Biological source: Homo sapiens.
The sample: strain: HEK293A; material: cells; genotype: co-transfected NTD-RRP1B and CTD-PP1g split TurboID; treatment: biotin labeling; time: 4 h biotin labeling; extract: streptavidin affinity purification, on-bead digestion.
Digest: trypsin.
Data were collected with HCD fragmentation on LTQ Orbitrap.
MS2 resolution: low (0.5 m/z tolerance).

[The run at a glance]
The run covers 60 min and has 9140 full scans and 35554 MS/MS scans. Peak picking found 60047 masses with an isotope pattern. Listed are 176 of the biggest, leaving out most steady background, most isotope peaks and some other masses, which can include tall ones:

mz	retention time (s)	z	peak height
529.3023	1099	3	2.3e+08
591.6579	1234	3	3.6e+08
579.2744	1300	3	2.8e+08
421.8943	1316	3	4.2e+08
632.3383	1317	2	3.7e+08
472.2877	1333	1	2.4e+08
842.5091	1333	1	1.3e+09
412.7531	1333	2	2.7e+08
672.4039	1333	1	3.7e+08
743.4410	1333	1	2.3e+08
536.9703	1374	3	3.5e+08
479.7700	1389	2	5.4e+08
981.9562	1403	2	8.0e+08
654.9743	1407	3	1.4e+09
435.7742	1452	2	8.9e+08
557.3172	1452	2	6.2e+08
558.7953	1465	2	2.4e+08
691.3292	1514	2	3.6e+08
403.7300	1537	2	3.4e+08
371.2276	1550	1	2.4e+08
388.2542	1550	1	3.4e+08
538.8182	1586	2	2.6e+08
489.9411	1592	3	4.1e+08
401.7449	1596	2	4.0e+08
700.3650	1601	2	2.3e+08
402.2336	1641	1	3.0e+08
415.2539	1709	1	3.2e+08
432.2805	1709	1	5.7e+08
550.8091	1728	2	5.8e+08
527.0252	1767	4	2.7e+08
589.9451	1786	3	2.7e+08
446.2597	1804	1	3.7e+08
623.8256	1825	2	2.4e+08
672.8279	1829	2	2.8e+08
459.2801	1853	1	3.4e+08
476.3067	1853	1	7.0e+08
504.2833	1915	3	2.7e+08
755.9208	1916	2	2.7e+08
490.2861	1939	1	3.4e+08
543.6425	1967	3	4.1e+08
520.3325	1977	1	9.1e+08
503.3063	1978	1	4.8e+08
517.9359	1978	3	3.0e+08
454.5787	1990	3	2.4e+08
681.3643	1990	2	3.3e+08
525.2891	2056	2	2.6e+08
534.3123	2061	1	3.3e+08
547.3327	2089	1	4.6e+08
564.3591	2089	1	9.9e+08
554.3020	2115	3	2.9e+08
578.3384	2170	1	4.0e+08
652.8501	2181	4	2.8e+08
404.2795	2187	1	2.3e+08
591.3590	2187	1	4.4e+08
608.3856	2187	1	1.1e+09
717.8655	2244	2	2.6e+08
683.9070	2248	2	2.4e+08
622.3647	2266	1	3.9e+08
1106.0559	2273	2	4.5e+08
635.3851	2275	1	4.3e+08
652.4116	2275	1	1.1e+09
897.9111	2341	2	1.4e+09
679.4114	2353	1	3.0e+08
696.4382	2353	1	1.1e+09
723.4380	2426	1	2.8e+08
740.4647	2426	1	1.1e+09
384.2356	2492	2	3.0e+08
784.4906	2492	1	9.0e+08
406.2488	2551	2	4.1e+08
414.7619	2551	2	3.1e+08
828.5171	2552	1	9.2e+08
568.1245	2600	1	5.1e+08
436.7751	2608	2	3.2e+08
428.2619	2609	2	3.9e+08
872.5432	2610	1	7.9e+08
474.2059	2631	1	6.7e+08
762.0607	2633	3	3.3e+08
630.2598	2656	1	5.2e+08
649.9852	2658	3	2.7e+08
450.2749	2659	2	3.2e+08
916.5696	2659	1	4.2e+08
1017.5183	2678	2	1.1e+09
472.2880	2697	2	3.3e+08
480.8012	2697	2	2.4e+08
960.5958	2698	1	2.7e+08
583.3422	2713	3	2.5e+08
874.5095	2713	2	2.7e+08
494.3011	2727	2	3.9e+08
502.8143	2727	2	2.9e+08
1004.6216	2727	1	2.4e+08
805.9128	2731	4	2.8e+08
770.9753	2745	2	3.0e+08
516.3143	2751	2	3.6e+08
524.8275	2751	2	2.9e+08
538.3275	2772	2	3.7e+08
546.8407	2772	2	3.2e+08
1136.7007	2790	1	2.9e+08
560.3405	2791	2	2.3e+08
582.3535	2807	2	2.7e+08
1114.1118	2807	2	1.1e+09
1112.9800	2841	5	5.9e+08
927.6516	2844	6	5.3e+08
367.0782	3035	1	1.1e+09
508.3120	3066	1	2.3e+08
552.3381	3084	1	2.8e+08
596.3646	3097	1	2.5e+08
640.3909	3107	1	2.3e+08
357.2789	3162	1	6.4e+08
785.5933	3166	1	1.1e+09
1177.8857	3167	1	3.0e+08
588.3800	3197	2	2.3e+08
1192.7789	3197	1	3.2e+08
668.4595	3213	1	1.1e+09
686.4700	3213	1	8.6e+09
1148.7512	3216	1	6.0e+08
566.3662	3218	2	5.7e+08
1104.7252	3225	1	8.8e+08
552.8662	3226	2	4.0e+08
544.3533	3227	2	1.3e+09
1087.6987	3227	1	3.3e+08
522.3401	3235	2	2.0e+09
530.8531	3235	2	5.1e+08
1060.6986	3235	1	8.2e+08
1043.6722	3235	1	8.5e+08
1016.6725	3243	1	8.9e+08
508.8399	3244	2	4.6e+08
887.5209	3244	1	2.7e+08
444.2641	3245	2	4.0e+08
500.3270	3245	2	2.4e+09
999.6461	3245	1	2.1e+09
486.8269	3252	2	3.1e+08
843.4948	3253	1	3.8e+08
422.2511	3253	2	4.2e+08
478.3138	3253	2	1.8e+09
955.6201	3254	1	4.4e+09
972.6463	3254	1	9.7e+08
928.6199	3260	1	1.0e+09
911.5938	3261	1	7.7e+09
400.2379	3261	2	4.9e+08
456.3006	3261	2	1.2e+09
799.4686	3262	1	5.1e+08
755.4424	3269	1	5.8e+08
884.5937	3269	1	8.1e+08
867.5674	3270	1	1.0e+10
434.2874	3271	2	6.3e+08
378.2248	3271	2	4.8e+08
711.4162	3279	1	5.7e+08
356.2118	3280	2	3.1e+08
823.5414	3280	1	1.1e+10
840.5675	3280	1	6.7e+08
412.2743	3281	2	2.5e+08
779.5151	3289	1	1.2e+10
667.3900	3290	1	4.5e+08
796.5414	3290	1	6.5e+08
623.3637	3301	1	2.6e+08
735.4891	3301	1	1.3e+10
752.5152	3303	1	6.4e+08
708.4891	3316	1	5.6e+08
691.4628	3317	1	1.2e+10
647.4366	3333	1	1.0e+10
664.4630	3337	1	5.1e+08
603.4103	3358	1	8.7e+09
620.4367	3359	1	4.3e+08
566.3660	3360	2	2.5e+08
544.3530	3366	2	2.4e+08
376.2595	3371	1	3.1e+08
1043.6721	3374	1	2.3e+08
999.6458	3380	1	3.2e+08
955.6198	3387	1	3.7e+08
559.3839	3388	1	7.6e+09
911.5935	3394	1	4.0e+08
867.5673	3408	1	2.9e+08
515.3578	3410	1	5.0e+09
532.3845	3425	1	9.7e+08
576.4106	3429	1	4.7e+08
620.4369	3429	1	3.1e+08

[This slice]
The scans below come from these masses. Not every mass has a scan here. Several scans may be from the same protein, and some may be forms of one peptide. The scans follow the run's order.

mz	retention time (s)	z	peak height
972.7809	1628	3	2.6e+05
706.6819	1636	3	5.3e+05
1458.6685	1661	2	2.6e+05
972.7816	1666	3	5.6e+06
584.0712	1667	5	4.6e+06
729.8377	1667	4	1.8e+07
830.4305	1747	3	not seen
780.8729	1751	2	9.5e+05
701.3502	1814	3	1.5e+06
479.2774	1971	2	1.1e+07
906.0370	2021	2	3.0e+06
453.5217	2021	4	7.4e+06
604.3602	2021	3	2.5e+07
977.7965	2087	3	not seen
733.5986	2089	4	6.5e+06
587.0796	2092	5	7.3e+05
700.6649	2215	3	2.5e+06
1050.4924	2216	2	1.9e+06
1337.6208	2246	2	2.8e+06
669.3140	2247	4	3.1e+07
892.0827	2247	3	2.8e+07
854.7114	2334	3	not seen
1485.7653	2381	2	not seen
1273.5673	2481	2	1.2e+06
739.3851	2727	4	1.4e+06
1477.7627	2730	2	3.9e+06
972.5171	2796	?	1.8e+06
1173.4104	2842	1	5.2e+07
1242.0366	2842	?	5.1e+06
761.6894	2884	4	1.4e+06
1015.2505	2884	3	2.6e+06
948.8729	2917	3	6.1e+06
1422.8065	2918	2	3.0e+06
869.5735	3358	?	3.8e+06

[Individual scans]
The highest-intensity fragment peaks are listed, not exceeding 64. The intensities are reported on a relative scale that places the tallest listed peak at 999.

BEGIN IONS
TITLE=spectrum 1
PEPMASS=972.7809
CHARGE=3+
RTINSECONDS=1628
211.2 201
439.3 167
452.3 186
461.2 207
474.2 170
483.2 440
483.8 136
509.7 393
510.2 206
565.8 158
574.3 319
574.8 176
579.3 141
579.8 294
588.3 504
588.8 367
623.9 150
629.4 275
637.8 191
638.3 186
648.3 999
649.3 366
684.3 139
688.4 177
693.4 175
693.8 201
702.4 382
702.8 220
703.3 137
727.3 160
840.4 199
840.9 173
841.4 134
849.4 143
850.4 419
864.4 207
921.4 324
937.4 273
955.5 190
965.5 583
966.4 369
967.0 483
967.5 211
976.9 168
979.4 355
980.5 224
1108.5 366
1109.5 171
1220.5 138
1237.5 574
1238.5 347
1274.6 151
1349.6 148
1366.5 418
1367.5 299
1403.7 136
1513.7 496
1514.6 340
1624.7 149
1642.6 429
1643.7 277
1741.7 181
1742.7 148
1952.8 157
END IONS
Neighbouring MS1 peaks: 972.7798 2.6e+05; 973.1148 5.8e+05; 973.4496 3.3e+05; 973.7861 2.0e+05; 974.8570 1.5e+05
Peak labels: 439.3 = b5-H2O; 483.2 = b9++; 588.3 = b11++; 637.8 = b12++; 648.3 = y5; 649.3 = y5 isotope; 693.4 = b13-H2O++; 702.4 = b13++; 727.3 = b7; 840.4 = b15++; 850.4 = y7; 864.4 = b8; 937.4 = a9; 965.5 = b9; 966.4 = b9 isotope; 967.0 = prec-H2O+++; 976.9 = y16++; 979.4 = y8; 980.5 = y8 isotope; 1108.5 = y9; 1109.5 = y9 isotope; 1220.5 = y10-NH3; 1237.5 = y10; 1238.5 = y10 isotope; 1274.6 = b12; 1349.6 = y11-NH3; 1366.5 = y11; 1367.5 = y11 isotope; 1403.7 = b13; 1513.7 = y12; 1514.6 = y12 isotope; 1624.7 = y13-H2O; 1642.6 = y13; 1643.7 = y13 isotope; 1741.7 = y14; 1742.7 = y14 isotope
Possible identities:
1. EGAQANRHTPLVEFEEEESDKRESE (confident, 99%)

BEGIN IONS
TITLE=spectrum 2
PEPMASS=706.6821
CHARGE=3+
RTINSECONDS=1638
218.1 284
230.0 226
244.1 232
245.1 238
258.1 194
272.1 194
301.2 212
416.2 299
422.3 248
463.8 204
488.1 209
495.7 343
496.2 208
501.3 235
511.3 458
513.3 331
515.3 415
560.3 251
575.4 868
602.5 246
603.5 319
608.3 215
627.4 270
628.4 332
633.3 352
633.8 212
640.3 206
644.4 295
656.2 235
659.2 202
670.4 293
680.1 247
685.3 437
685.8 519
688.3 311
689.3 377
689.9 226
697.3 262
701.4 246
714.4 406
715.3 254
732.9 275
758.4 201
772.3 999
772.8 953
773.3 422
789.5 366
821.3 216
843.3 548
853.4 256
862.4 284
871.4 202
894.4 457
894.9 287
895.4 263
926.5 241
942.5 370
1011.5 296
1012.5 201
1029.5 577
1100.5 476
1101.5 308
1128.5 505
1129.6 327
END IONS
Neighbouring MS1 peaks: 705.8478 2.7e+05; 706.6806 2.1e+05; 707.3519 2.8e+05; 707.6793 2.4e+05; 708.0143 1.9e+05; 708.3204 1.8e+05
Peak labels: 218.1 = y2; 258.1 = b3; 272.1 = b5++; 422.3 = b8++; 495.7 = y8++; 515.3 = b10++; 575.4 = y5; 633.3 = b12++; 697.3 = b7-NH3; 714.4 = b7; 772.3 = b14++; 843.3 = b8; 853.4 = y7; 894.4 = b16++; 942.5 = b9; 1011.5 = b10-H2O; 1012.5 = b10-H2O isotope; 1029.5 = b10; 1128.5 = b11; 1129.6 = b11 isotope
Possible identities:
1. TGVRQGDEVSVHYDPM(+15.99)IAK (confident, 99%)

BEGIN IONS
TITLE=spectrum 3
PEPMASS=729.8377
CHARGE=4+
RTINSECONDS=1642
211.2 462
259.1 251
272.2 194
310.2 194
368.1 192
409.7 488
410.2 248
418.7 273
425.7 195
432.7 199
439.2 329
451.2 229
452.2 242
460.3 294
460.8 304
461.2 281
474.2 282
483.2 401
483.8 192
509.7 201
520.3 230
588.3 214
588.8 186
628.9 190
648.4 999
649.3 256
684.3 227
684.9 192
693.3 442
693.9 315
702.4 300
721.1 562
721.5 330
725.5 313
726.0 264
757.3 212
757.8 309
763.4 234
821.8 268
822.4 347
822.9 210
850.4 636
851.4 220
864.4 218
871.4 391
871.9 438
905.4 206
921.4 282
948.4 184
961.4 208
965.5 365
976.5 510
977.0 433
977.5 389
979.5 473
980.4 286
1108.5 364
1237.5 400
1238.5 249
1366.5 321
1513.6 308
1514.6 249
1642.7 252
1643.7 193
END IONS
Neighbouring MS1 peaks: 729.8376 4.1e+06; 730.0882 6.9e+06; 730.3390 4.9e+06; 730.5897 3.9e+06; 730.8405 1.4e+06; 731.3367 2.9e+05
The same neutral mass as scan 1, at another charge and at about the same time. Recurring here: scan 1's y7, y8, y9, y10, y11, y12, y13 and y16++.
Peak labels: 368.1 = b4-H2O; 425.7 = y7++ or b12+++; 432.7 = b8++; 483.2 = b9++; 520.3 = y4; 588.3 = b11++; 628.9 = b12-H2O++; 648.4 = y5; 649.3 = y5 isotope; 693.3 = b13-H2O++; 702.4 = b13++; 725.5 = prec-H2O++++; 757.8 = y12++; 763.4 = y6; 821.8 = y13++; 850.4 = y7; 851.4 = y7 isotope; 864.4 = b8; 871.4 = y14++; 948.4 = b9-NH3; 961.4 = y8-H2O; 965.5 = b9; 976.5 = y16++; 979.5 = y8; 980.4 = y8 isotope; 1108.5 = y9; 1237.5 = y10; 1238.5 = y10 isotope; 1366.5 = y11; 1513.6 = y12; 1514.6 = y12 isotope; 1642.7 = y13; 1643.7 = y13 isotope
Possible identities:
1. EGAQANRHTPLVEFEEEESDKRESE (confident, 99%)

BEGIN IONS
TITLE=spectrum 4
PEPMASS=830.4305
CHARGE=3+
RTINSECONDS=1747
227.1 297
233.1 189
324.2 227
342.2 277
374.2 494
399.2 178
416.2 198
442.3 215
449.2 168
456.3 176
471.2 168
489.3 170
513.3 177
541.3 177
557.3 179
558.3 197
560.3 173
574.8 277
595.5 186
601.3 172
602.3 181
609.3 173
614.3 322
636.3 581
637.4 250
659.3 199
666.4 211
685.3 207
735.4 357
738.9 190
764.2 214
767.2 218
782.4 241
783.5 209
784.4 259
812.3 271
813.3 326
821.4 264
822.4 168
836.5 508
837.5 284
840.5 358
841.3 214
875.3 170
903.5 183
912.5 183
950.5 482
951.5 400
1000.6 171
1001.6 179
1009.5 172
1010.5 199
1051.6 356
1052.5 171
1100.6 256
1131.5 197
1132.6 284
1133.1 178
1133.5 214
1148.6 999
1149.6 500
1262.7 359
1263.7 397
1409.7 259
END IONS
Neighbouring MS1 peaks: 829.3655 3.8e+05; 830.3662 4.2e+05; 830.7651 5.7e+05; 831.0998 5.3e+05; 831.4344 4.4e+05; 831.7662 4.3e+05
Peak labels: no assignments
Possible identities: no confident match

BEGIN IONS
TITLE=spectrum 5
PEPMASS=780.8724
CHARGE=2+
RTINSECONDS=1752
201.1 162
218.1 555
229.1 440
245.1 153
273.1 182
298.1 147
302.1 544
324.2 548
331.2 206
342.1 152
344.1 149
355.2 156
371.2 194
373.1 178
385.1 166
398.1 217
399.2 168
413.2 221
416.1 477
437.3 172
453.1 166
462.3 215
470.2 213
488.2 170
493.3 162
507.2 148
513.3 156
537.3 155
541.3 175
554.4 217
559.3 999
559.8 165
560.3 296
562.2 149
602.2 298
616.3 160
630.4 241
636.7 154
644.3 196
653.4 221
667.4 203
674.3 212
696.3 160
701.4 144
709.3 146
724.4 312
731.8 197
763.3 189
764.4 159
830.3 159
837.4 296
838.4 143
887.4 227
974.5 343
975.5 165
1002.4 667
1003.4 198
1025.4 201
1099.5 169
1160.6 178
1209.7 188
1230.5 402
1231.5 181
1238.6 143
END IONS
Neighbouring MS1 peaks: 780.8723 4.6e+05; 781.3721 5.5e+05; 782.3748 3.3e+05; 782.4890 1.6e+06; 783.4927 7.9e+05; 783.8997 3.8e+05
Peak labels: 201.1 = y2-NH3; 218.1 = y2; 302.1 = b3; 331.2 = y3; 373.1 = a4; 462.3 = y4; 470.2 = b5-H2O; 488.2 = b5; 537.3 = y9++; 541.3 = y5-H2O or b10-H2O++; 559.3 = y5; 630.4 = y11++; 674.3 = y6; 696.3 = a7; 724.4 = b7; 837.4 = y7; 838.4 = y7 isotope; 887.4 = b8; 974.5 = y8; 975.5 = y8 isotope; 1002.4 = b9; 1003.4 = b9 isotope; 1099.5 = b10; 1160.6 = y10; 1230.5 = b11; 1231.5 = b11 isotope
Possible identities:
1. GDEVSVHYDPMIAK (confident, 99%)

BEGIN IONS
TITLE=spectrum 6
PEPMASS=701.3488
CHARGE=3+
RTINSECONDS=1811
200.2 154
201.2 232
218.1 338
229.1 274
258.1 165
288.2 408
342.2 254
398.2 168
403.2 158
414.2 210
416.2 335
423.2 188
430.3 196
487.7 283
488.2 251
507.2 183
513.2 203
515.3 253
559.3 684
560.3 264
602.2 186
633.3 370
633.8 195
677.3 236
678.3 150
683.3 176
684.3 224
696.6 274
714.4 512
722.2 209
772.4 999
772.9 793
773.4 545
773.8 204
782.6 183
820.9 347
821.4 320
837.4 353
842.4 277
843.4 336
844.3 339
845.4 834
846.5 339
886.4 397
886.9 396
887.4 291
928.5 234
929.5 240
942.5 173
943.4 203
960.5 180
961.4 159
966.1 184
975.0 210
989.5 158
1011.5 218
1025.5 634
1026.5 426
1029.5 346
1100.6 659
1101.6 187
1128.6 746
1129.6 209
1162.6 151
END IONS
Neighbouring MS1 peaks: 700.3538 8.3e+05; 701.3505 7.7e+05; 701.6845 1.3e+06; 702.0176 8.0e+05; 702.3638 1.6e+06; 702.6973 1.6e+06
Compared with scan 2, the neutral mass is about 16.00 Da lighter. Shared peaks include scan 2's b7, b8, b9, b10, b11, b12++, b14++ and y2. Moved by the same mass, divided by the ion's charge: that scan's b16++ to 886.4, y5 to 559.3, y7 to 837.4, y8++ to 487.7.
Peak labels: 200.2 = y2-H2O; 201.2 = y2-NH3; 218.1 = y2; 258.1 = b3; 414.2 = b4; 487.7 = y8++; 515.3 = b10++ or b14+++; 559.3 = y5; 560.3 = y5 isotope; 633.3 = b12++; 714.4 = b7; 772.4 = b14++; 820.9 = b15++; 837.4 = y7; 843.4 = b8; 886.4 = b16++; 942.5 = b9; 943.4 = b17++; 1029.5 = b10; 1128.6 = b11; 1129.6 = b11 isotope
Possible identities:
1. TGVRQGDEVSVHYDPMIAK (confident, 99%)

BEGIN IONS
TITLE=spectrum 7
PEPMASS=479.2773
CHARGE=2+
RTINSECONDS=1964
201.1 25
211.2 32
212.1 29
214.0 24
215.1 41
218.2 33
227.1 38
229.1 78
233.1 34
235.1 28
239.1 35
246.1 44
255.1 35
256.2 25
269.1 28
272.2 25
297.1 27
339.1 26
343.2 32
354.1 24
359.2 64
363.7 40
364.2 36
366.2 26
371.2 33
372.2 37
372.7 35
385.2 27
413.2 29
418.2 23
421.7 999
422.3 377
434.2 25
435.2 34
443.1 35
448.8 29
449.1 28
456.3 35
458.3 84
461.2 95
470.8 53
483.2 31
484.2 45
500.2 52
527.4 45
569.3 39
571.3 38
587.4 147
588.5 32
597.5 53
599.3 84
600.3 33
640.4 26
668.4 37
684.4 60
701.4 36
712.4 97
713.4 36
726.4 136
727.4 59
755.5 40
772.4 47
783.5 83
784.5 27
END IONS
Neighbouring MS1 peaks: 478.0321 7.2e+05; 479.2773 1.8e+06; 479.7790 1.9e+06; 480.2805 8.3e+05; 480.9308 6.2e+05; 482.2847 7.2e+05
Peak labels: no assignments
Possible identities: unassigned

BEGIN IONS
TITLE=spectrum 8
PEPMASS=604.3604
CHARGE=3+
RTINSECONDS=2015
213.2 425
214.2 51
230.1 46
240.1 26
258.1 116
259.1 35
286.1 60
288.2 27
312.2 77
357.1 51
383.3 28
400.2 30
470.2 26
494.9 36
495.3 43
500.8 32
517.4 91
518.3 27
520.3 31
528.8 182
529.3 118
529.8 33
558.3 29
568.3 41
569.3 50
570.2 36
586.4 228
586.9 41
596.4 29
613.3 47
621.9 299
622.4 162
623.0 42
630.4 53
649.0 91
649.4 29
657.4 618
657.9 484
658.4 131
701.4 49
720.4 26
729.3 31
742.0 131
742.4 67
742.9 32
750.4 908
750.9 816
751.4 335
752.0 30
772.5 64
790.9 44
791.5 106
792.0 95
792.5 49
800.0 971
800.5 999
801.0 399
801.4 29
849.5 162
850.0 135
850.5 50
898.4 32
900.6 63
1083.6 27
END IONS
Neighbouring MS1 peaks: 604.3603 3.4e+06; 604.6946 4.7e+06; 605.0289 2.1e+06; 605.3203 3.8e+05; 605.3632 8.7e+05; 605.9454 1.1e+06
Peak labels: 213.2 = b2; 288.2 = y2; 312.2 = b3; 517.4 = y4; 518.3 = y4 isotope; 528.8 = y9++; 569.3 = b5; 586.4 = y10++; 621.9 = y11++; 630.4 = y5; 657.4 = y12++; 701.4 = y6; 750.4 = y13++; 772.5 = y7; 800.0 = y14++; 849.5 = y15++; 900.6 = y8
Possible identities:
1. LVVWAADRQAALTKLR (confident, 99%)

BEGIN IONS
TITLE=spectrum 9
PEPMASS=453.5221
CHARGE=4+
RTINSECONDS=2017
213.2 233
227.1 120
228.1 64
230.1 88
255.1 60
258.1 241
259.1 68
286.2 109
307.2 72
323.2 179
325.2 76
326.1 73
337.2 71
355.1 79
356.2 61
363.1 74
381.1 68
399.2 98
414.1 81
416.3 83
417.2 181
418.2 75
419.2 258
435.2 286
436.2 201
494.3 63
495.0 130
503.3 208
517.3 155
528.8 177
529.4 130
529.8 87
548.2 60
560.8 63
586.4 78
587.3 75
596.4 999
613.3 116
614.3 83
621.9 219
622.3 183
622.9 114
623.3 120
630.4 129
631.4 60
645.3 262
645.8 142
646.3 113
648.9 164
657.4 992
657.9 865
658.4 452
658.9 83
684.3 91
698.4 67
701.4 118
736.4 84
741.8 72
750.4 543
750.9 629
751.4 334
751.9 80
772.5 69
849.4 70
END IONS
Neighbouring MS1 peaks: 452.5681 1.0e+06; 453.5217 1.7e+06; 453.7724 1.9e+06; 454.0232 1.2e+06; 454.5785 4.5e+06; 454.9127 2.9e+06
The same neutral mass as scan 8, at another charge and at about the same time. Shared peaks include scan 8's y6, y7, y9++, y10++, y11++, y12++, y13++ and y15++.
Peak labels: 213.2 = b2; 416.3 = y3; 517.3 = y4; 528.8 = y9++; 586.4 = y10++; 621.9 = y11++; 630.4 = y5; 631.4 = y5 isotope; 657.4 = y12++; 698.4 = b13++; 701.4 = y6; 750.9 = y13++; 772.5 = y7; 849.4 = y15++
Possible identities:
1. LVVWAADRQAALTKLR (confident, 99%)

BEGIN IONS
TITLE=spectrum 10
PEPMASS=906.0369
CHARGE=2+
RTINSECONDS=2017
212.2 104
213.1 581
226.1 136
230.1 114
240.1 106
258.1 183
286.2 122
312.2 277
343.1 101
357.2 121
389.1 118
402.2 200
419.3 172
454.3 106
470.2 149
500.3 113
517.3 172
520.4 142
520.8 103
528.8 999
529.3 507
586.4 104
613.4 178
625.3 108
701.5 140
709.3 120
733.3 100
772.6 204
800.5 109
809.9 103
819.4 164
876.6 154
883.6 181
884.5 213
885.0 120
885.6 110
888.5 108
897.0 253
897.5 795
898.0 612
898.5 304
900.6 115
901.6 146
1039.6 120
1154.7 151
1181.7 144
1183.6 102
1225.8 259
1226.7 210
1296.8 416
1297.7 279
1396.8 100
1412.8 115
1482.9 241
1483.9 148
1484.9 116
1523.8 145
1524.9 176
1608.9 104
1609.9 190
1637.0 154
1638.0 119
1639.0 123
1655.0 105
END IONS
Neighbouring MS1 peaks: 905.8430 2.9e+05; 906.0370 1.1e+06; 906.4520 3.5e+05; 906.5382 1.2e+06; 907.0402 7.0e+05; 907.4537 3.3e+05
Same neutral mass as scan 9, at another charge and at about the same time. Recurring here: scan 9's b2, y4, y6, y7, y9++ and y10++.
Peak labels: 213.1 = b2; 312.2 = b3; 470.2 = a4; 500.3 = y4-NH3; 517.3 = y4; 528.8 = y9++; 586.4 = y10++; 701.5 = y6; 772.6 = y7; 883.6 = y8-NH3 or a8; 897.5 = prec-H2O++; 900.6 = y8; 1039.6 = b9; 1154.7 = y10-NH3; 1181.7 = b11; 1225.8 = y11-NH3; 1226.7 = y11-NH3 isotope; 1296.8 = y12-NH3; 1297.7 = y12-NH3 isotope; 1482.9 = y13-NH3; 1483.9 = y13-NH3 isotope; 1523.8 = b14; 1637.0 = b15; 1638.0 = b15 isotope
Possible identities:
1. LVVWAADRQAALTKLR (confident, 99%)

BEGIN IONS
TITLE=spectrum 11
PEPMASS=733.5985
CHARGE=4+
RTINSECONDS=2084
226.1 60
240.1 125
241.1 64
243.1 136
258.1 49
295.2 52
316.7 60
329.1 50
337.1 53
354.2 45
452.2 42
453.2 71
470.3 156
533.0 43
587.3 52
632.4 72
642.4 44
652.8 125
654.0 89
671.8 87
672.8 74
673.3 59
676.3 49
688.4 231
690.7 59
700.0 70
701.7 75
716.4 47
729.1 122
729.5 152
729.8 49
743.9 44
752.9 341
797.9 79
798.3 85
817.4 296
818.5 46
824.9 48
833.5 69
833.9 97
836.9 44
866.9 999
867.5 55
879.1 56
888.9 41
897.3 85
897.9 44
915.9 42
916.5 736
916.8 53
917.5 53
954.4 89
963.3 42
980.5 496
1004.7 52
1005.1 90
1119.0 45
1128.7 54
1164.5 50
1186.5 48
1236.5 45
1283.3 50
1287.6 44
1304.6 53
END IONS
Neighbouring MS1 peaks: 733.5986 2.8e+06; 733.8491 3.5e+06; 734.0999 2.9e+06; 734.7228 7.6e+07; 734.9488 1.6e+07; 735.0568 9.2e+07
Peak labels: 240.1 = b2-H2O; 258.1 = b2; 329.1 = b3; 632.4 = y6-NH3; 671.8 = y12++; 676.3 = b6; 752.9 = y20+++; 798.3 = y14++; 833.5 = y15++; 897.3 = y16++; 954.4 = y17++; 980.5 = y9; 1004.7 = y18++; 1128.7 = y20++; 1236.5 = y22++
Possible identities:
1. EKAMTDTFTLQAHDQFSPFSSSSGRR (confident, 99%)

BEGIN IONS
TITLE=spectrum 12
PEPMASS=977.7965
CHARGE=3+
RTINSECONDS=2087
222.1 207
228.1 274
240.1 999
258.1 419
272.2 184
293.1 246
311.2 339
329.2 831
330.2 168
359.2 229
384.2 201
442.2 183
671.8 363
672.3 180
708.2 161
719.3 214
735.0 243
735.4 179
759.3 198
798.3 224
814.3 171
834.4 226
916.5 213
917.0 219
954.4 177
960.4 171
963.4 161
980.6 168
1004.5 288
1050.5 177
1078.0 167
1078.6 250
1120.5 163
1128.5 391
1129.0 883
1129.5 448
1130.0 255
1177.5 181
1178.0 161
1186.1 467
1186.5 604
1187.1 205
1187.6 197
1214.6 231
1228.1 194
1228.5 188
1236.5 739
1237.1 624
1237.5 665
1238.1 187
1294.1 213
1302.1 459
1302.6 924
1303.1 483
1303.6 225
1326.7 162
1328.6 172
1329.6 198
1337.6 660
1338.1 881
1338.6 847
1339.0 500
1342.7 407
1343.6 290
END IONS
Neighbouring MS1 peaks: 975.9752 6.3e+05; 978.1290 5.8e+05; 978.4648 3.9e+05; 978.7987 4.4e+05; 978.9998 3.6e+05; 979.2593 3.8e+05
The same neutral mass as scan 11, in a different charge state and at about the same time. The peaks in common include that scan's b3, y9, y12++, y14++, y17++, y18++, y20++ and y22++.
Peak labels: 240.1 = b2-H2O; 258.1 = b2; 311.2 = b3-H2O; 329.2 = b3; 442.2 = b4-H2O or y8++; 671.8 = y12++; 719.3 = y19+++ or y7-NH3; 759.3 = b7-H2O; 798.3 = y14++; 954.4 = y17++; 963.4 = y9-NH3; 980.6 = y9; 1004.5 = y18++; 1050.5 = y10-NH3; 1078.0 = y19++; 1120.5 = b10-H2O; 1129.0 = y20++; 1186.5 = y21++; 1214.6 = y11; 1236.5 = y22++; 1302.6 = y23++; 1337.6 = b12 or y24++; 1342.7 = y12; 1343.6 = y12 isotope
Possible identities:
1. EKAMTDTFTLQAHDQFSPFSSSSGRR (confident, 99%)

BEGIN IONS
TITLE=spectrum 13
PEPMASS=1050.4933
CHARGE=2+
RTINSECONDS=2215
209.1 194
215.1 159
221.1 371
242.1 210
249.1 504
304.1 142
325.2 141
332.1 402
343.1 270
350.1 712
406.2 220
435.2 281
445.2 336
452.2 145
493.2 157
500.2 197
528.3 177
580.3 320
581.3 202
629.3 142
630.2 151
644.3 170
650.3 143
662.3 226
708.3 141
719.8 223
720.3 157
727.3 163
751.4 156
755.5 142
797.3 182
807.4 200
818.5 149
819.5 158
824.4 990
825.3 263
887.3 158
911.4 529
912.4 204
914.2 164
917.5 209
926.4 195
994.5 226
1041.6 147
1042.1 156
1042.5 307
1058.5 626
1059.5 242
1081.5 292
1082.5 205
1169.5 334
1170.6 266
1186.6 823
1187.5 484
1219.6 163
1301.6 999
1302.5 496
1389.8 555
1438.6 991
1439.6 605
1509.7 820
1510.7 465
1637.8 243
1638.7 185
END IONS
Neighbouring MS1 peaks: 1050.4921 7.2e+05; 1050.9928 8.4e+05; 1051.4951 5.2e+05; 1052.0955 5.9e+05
Peak labels: 215.1 = y2-NH3; 221.1 = a2; 249.1 = b2; 332.1 = b3-H2O; 350.1 = b3; 406.2 = y4; 435.2 = a4; 445.2 = b4-H2O; 493.2 = y5; 580.3 = y6; 644.3 = b6-H2O; 662.3 = b6; 719.8 = y13++; 727.3 = y7; 755.5 = y14++; 807.4 = y8-NH3; 819.5 = y15++; 824.4 = y8; 825.3 = y8 isotope; 911.4 = y9; 912.4 = y9 isotope; 917.5 = y17-H2O++; 1041.6 = prec-H2O++; 1042.5 = b9; 1058.5 = y10; 1059.5 = y10 isotope; 1169.5 = y11-NH3; 1170.6 = y11-NH3 isotope; 1186.6 = y11; 1187.5 = y11 isotope; 1301.6 = y12; 1302.5 = y12 isotope; 1438.6 = y13; 1439.6 = y13 isotope; 1509.7 = y14; 1510.7 = y14 isotope; 1637.8 = y15; 1638.7 = y15 isotope
Possible identities:
1. TFTLQAHDQFSPFSSSSGR (confident, 99%)

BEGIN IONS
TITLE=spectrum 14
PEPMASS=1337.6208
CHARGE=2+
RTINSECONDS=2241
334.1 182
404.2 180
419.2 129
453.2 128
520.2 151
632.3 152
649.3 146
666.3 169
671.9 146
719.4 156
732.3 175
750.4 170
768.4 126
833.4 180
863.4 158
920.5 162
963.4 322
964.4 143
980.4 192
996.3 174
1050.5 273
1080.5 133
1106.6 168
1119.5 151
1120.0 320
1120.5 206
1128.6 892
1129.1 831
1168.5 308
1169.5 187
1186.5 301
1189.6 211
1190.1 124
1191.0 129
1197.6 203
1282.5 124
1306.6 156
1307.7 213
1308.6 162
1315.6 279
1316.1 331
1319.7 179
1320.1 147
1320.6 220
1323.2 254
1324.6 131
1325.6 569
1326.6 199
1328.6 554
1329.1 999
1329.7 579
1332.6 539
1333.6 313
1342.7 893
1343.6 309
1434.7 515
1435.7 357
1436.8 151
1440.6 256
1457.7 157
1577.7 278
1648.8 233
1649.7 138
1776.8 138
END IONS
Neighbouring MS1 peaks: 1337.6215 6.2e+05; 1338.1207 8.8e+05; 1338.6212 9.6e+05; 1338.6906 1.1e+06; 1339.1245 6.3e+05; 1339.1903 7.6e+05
Against scan 11, the neutral mass is about 257.14 Da lighter. Recurring here: scan 11's y9, y12++, y15++ and y20++. Shifted by that mass: that scan's b6 to 419.2 (b4 here).
Peak labels: 419.2 = b4; 520.2 = b5; 632.3 = y6-NH3; 649.3 = y6 or b6-H2O; 671.9 = y12++; 719.4 = y7-NH3; 750.4 = b7-H2O; 768.4 = b7; 833.4 = y15++; 863.4 = b8-H2O; 980.4 = y9; 1050.5 = y10-NH3; 1080.5 = b10; 1128.6 = y20++; 1186.5 = y21++; 1189.6 = a11; 1197.6 = y11-NH3; 1315.6 = b12-NH3; 1324.6 = y12-H2O; 1328.6 = prec-H2O++; 1332.6 = b12; 1333.6 = b12 isotope; 1342.7 = y12; 1343.6 = y12 isotope; 1440.6 = y13-NH3; 1457.7 = y13; 1577.7 = y14-NH3; 1648.8 = y15-NH3; 1649.7 = y15-NH3 isotope; 1776.8 = y16-NH3
Possible identities:
1. AMTDTFTLQAHDQFSPFSSSSGRR (fairly confident, 90%)

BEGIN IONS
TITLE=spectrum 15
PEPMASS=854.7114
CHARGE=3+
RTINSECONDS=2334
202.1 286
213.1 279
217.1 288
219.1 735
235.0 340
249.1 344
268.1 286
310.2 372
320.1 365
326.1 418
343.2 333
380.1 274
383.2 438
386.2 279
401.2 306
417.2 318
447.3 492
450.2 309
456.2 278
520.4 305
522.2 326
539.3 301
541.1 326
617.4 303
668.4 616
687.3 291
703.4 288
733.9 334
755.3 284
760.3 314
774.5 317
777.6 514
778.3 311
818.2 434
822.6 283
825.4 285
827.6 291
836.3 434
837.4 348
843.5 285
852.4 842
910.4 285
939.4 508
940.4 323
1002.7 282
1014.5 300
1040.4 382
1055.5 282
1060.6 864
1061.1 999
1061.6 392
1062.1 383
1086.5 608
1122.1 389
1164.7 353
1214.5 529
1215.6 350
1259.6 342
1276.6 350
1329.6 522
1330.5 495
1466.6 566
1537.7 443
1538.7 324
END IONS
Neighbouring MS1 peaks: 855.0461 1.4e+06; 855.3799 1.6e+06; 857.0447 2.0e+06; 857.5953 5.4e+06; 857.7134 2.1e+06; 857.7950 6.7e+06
Peak labels: 202.1 = b2-NH3; 219.1 = b2; 320.1 = b3; 417.2 = b4-H2O; 617.4 = b11++; 733.9 = y13++; 755.3 = y7; 852.4 = y8; 939.4 = y9; 1055.5 = y19-H2O++; 1086.5 = y10; 1122.1 = y20++; 1214.5 = y11; 1215.6 = y11 isotope; 1329.6 = y12; 1330.5 = y12 isotope; 1466.6 = y13; 1537.7 = y14; 1538.7 = y14 isotope
Possible identities:
1. AM(+15.99)TDTFTLQAHDQFSPFSS(+27.99)SSGR (doubtful, 20%)
2. AM(+15.99)TDTFTLQAHDQFSPFS(+27.99)SSSGR (doubtful, 20%)
3. AM(+15.99)TDTFTLQAHDQFSPFSSS(+27.99)SGR (doubtful, 20%)
4. AM(+15.99)TDTFTLQAHDQFSPFSSSS(+27.99)GR (doubtful, 20%)

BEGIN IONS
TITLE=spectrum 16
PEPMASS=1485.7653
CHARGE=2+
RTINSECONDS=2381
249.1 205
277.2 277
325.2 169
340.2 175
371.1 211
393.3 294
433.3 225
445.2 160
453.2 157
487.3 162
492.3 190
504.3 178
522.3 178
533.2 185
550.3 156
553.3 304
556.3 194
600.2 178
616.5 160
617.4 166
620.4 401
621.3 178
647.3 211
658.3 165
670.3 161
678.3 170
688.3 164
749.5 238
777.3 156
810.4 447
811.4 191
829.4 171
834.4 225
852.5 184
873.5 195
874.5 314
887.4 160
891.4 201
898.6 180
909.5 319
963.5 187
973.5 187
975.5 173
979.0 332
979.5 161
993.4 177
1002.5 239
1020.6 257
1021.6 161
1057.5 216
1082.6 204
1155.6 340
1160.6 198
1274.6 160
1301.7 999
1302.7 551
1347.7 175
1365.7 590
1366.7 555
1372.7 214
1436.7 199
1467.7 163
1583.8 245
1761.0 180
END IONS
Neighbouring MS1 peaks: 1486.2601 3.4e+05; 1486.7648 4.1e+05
Peak labels: 249.1 = a2; 277.2 = b2; 393.3 = y3; 433.3 = b4-H2O; 492.3 = y4; 522.3 = a5; 550.3 = b5; 620.4 = y5; 621.3 = y5 isotope; 749.5 = y6; 834.4 = b8-H2O; 852.5 = b8 or y16++; 963.5 = b9-H2O; 1002.5 = y9-H2O; 1020.6 = y9; 1021.6 = y9 isotope; 1082.6 = b10; 1347.7 = y26++ or y12-H2O; 1365.7 = y12; 1366.7 = y12 isotope; 1436.7 = y13; 1761.0 = y17
Possible identities:
1. YLSSVSSQETQGGPLAPM(+15.99)TGTIEKVFVK (fairly confident, 90%)

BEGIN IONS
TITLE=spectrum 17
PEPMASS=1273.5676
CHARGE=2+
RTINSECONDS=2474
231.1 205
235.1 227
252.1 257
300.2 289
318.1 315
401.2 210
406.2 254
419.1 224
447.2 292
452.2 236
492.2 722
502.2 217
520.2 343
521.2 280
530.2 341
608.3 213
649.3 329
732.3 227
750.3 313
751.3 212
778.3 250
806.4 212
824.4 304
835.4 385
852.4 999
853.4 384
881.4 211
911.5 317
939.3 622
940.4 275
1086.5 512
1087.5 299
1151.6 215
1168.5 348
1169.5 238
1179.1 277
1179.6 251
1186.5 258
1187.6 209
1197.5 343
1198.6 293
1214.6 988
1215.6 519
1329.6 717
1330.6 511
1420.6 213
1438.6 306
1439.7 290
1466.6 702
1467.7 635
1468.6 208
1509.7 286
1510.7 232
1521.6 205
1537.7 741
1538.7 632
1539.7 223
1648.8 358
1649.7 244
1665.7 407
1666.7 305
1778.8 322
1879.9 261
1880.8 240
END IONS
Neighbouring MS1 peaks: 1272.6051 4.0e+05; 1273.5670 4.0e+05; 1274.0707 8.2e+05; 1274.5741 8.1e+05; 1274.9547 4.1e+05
Compared with scan 14, this peptide measures about 128.11 Da lighter. Recurring here: that scan's b4 and b5. Shifted by that mass: scan 14's y9 to 852.4 (y8 here), y12 to 1214.6 (y11 here), y13 to 1329.6 (y12 here).
Peak labels: 401.2 = b4-H2O; 406.2 = y4; 419.1 = b4; 492.2 = a5; 502.2 = b5-H2O; 520.2 = b5; 521.2 = y5; 608.3 = y6; 649.3 = b6-H2O; 750.3 = b7-H2O; 835.4 = y8-NH3; 852.4 = y8; 853.4 = y8 isotope; 881.4 = b8; 939.3 = y9; 940.4 = y9 isotope; 1086.5 = y10; 1087.5 = y10 isotope; 1186.5 = b22++; 1214.6 = y11; 1215.6 = y11 isotope; 1329.6 = y12; 1330.6 = y12 isotope; 1466.6 = y13; 1467.7 = y13 isotope; 1537.7 = y14; 1538.7 = y14 isotope; 1648.8 = y15-NH3; 1649.7 = y15-NH3 isotope; 1665.7 = y15; 1666.7 = y15 isotope; 1778.8 = y16; 1879.9 = y17; 1880.8 = y17 isotope
Possible identities:
1. AMTDTFTLQAHDQFSPFSS(+27.99)SSGR (tentative, 55%)
2. AMTDTFTLQAHDQFSPFSSS(+27.99)SGR (doubtful, 10%)
3. AMTDTFTLQAHDQFSPFSSSS(+27.99)GR (doubtful, 10%)
4. AMTDTFTLQAHDQFSPFS(+27.99)SSSGR (doubtful, 10%)

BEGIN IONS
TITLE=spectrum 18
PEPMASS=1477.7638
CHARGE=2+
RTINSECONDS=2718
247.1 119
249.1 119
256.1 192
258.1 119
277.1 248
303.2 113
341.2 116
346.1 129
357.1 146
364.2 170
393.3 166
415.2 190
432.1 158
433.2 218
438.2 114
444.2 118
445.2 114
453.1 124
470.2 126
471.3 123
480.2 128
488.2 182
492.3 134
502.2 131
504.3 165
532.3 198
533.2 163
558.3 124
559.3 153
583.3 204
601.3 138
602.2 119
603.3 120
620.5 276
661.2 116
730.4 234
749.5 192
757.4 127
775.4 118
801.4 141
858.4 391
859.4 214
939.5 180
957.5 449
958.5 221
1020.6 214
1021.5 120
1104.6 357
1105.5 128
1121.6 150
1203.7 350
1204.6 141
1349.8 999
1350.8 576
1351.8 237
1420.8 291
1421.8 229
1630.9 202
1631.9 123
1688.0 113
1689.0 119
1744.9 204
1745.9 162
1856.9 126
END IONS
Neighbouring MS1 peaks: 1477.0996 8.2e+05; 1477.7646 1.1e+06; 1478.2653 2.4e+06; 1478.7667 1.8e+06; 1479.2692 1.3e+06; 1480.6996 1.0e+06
Against scan 16, the neutral mass is about 16.00 Da lighter. Shared peaks include that scan's b2, y3, y4, y5, y6 and y9. Shifted by that mass: scan 16's y12 to 1349.8, y13 to 1420.8, y17 to 1744.9.
Peak labels: 249.1 = a2; 277.1 = b2; 346.1 = b3-H2O; 364.2 = b3; 393.3 = y3; 433.2 = b4-H2O; 492.3 = y4; 532.3 = b5-H2O; 603.3 = y5-NH3; 620.5 = y5; 749.5 = y6; 1020.6 = y9; 1021.5 = y9 isotope; 1104.6 = y10-NH3; 1105.5 = y10-NH3 isotope; 1121.6 = y10; 1349.8 = y12; 1350.8 = y12 isotope; 1420.8 = y13; 1421.8 = y13 isotope; 1630.9 = y15; 1631.9 = y15 isotope; 1688.0 = y16; 1689.0 = y16 isotope; 1744.9 = y17; 1745.9 = y17 isotope
Possible identities:
1. YLSSVSSQETQGGPLAPMTGTIEKVFVK (confident, 99%)

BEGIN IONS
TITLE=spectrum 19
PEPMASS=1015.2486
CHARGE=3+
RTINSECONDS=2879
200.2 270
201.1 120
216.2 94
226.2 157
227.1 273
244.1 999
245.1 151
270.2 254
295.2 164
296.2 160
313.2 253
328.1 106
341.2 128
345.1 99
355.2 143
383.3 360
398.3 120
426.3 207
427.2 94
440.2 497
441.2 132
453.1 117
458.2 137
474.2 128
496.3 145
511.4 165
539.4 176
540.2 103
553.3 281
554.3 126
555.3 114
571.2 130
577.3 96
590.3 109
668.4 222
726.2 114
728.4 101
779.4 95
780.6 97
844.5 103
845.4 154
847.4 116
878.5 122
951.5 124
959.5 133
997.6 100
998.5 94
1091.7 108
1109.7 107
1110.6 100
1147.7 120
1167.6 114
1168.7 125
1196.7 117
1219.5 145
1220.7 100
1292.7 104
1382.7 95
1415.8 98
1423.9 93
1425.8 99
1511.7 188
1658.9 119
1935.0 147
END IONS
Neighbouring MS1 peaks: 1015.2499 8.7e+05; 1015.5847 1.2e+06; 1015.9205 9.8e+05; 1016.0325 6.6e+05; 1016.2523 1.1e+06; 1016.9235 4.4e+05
Peak labels: 200.2 = b2; 226.2 = y2-H2O; 227.1 = y2-NH3; 244.1 = y2; 270.2 = b5++; 295.2 = b3-H2O; 313.2 = b3; 398.3 = a4; 426.3 = b4; 440.2 = y4; 441.2 = y4 isotope; 511.4 = a5; 539.4 = b5; 553.3 = y5; 554.3 = y5 isotope; 668.4 = y6; 878.5 = b8-NH3; 1091.7 = b10-H2O; 1109.7 = b10; 1110.6 = y10; 1167.6 = y11; 1196.7 = y21++; 1511.7 = y14; 1658.9 = y15; 1935.0 = y17
Possible identities:
1. AKLIILENTIYLFSKEGSIEIDIPVPK (confident, 98%)

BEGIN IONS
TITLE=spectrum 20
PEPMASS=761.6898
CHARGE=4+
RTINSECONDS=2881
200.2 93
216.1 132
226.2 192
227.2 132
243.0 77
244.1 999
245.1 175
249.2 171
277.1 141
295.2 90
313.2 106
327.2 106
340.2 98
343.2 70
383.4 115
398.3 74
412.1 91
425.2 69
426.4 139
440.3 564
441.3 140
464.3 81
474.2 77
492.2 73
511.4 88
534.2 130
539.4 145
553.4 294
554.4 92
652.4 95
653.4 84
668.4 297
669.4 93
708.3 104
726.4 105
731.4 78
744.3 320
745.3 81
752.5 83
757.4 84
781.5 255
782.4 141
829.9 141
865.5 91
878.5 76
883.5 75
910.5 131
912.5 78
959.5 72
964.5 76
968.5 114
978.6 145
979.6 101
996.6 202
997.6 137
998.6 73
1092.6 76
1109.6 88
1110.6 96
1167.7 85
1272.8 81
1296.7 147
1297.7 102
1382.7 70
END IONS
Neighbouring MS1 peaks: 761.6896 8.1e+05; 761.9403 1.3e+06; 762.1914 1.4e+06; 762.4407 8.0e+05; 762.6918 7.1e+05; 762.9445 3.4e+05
The same neutral mass as scan 19, in a different charge state and at about the same time. The peaks in common include scan 19's b5, b10, y2, y4, y5, y6, y10 and y11.
Peak labels: 200.2 = b2; 226.2 = y2-H2O; 244.1 = y2; 277.1 = y5++; 295.2 = b3-H2O; 313.2 = b3; 343.2 = y3; 398.3 = a4; 426.4 = b4; 440.3 = y4; 441.3 = y4 isotope; 511.4 = a5; 539.4 = b5; 553.4 = y5; 554.4 = y5 isotope; 652.4 = b6; 668.4 = y6; 669.4 = y6 isotope; 757.4 = prec-H2O++++; 781.5 = y7 or b7; 865.5 = b15-H2O++; 878.5 = b8-NH3; 910.5 = y8; 978.6 = b9-H2O; 996.6 = b9; 997.6 = b9 isotope; 1109.6 = b10; 1110.6 = y10; 1167.7 = y11; 1272.8 = b11; 1296.7 = y12; 1297.7 = y12 isotope
Possible identities:
1. AKLIILENTIYLFSKEGSIEIDIPVPK (confident, 99%)

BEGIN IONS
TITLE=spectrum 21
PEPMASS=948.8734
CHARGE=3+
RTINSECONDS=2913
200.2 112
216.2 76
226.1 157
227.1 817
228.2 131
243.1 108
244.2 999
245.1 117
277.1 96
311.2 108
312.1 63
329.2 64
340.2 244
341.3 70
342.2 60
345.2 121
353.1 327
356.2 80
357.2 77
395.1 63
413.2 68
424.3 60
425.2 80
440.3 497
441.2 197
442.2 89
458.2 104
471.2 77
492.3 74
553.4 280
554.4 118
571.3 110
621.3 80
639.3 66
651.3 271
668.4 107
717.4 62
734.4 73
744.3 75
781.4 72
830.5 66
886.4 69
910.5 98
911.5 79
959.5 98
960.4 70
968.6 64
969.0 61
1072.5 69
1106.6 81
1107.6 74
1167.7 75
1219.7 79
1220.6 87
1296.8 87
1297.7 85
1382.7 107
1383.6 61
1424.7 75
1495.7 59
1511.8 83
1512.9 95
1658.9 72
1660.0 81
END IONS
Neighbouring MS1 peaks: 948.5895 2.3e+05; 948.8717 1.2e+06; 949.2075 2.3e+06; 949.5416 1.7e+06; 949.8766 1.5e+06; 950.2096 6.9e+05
Relative to scan 19, this peptide measures about 199.13 Da lighter. The peaks in common include scan 19's y2, y4, y5, y6, y11, y14 and y15. Shifted by that mass: scan 19's b4 to 227.1 (b2 here), b5 to 340.2 (b3 here).
Peak labels: 226.1 = y2-H2O; 227.1 = b2; 244.2 = y2; 277.1 = y5++; 340.2 = b3; 440.3 = y4; 441.2 = y4 isotope; 553.4 = y5; 668.4 = y6; 781.4 = y7; 886.4 = y16++; 910.5 = y8; 1167.7 = y11; 1296.8 = y12; 1297.7 = y12 isotope; 1424.7 = y13; 1511.8 = y14; 1512.9 = y14 isotope; 1658.9 = y15; 1660.0 = b14-H2O
Possible identities:
1. LIILENTIYLFSKEGSIEIDIPVPK (confident, 99%)

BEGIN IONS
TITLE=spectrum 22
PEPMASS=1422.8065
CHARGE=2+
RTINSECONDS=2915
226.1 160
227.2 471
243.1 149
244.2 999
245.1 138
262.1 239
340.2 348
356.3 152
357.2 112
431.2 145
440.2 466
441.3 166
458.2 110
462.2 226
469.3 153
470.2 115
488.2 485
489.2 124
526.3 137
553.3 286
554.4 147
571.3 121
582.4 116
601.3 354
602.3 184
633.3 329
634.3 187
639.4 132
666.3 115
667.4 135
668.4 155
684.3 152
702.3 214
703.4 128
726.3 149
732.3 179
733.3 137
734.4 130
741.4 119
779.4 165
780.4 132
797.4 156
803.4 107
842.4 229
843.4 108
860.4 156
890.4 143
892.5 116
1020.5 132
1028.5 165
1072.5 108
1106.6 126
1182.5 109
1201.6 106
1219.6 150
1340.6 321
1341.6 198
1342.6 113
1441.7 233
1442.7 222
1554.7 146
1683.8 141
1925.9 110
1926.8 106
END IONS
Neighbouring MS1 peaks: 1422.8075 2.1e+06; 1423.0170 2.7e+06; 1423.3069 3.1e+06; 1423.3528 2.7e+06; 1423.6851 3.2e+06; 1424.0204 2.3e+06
The same neutral mass as scan 21, in a different charge state and at about the same time. Shared peaks include that scan's b2, b3, y2, y4, y5 and y6.
Peak labels: 226.1 = y2-H2O; 227.2 = b2; 244.2 = y2; 340.2 = b3; 440.2 = y4; 441.3 = y4 isotope; 553.3 = y5; 582.4 = b5; 668.4 = y6; 779.4 = b7-H2O; 797.4 = b7; 892.5 = b8-H2O
Possible identities:
1. LIILENTIYLFSKEGSIEIDIPVPK (fairly confident, 90%)

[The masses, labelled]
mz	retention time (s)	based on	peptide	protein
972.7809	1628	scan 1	EGAQANRHTPLVEFEEEESDKRESE	MCCC1
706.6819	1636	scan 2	TGVRQGDEVSVHYDPM(+15.99)IAK	MCCC1
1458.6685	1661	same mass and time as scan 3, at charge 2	EGAQANRHTPLVEFEEEESDKRESE	MCCC1
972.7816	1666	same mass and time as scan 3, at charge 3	EGAQANRHTPLVEFEEEESDKRESE	MCCC1
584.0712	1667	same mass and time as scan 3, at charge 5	EGAQANRHTPLVEFEEEESDKRESE	MCCC1
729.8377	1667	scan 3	EGAQANRHTPLVEFEEEESDKRESE	MCCC1
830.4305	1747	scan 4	not assigned	-
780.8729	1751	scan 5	GDEVSVHYDPMIAK	MCCC1
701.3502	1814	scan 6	TGVRQGDEVSVHYDPMIAK	MCCC1
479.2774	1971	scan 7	not assigned	-
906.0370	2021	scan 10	LVVWAADRQAALTKLR	MCCC1
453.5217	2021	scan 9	LVVWAADRQAALTKLR	MCCC1
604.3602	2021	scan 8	LVVWAADRQAALTKLR	MCCC1
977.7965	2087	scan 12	EKAMTDTFTLQAHDQFSPFSSSSGRR	MCCC1
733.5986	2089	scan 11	EKAMTDTFTLQAHDQFSPFSSSSGRR	MCCC1
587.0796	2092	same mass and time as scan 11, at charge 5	EKAMTDTFTLQAHDQFSPFSSSSGRR	MCCC1
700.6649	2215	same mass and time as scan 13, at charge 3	TFTLQAHDQFSPFSSSSGR	MCCC1
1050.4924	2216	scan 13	TFTLQAHDQFSPFSSSSGR	MCCC1
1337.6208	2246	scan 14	AMTDTFTLQAHDQFSPFSSSSGRR	MCCC1
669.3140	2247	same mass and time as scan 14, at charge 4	AMTDTFTLQAHDQFSPFSSSSGRR	MCCC1
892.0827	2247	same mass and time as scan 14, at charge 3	AMTDTFTLQAHDQFSPFSSSSGRR	MCCC1
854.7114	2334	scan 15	AM(+15.99)TDTFTLQAHDQFSPFSS(+27.99)SSGR (site uncertain)	MCCC1
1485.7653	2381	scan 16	YLSSVSSQETQGGPLAPM(+15.99)TGTIEKVFVK	MCCC1
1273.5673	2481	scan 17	AMTDTFTLQAHDQFSPFSS(+27.99)SSGR (site uncertain)	MCCC1
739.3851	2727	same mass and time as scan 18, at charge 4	YLSSVSSQETQGGPLAPMTGTIEKVFVK	MCCC1
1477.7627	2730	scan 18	YLSSVSSQETQGGPLAPMTGTIEKVFVK	MCCC1
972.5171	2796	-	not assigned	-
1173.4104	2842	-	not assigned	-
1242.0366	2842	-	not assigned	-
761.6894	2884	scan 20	AKLIILENTIYLFSKEGSIEIDIPVPK	MCCC1
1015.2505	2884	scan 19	AKLIILENTIYLFSKEGSIEIDIPVPK	MCCC1
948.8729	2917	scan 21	LIILENTIYLFSKEGSIEIDIPVPK	MCCC1
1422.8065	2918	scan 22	LIILENTIYLFSKEGSIEIDIPVPK	MCCC1
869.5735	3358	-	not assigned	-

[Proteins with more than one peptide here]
- Scans 1, 2, 3, 5, 6, 8, 9, 10, 11, 12, 13, 14, 15, 16, 17, 18, 19, 20, 21 and 22: 11 peptides of Methylcrotonoyl-CoA carboxylase subunit alpha, mitochondrial (MCCC1, Q96RQ3). These scans cover residues 418-452, 519-544, 609-663 and 701-725 of its 725 residues.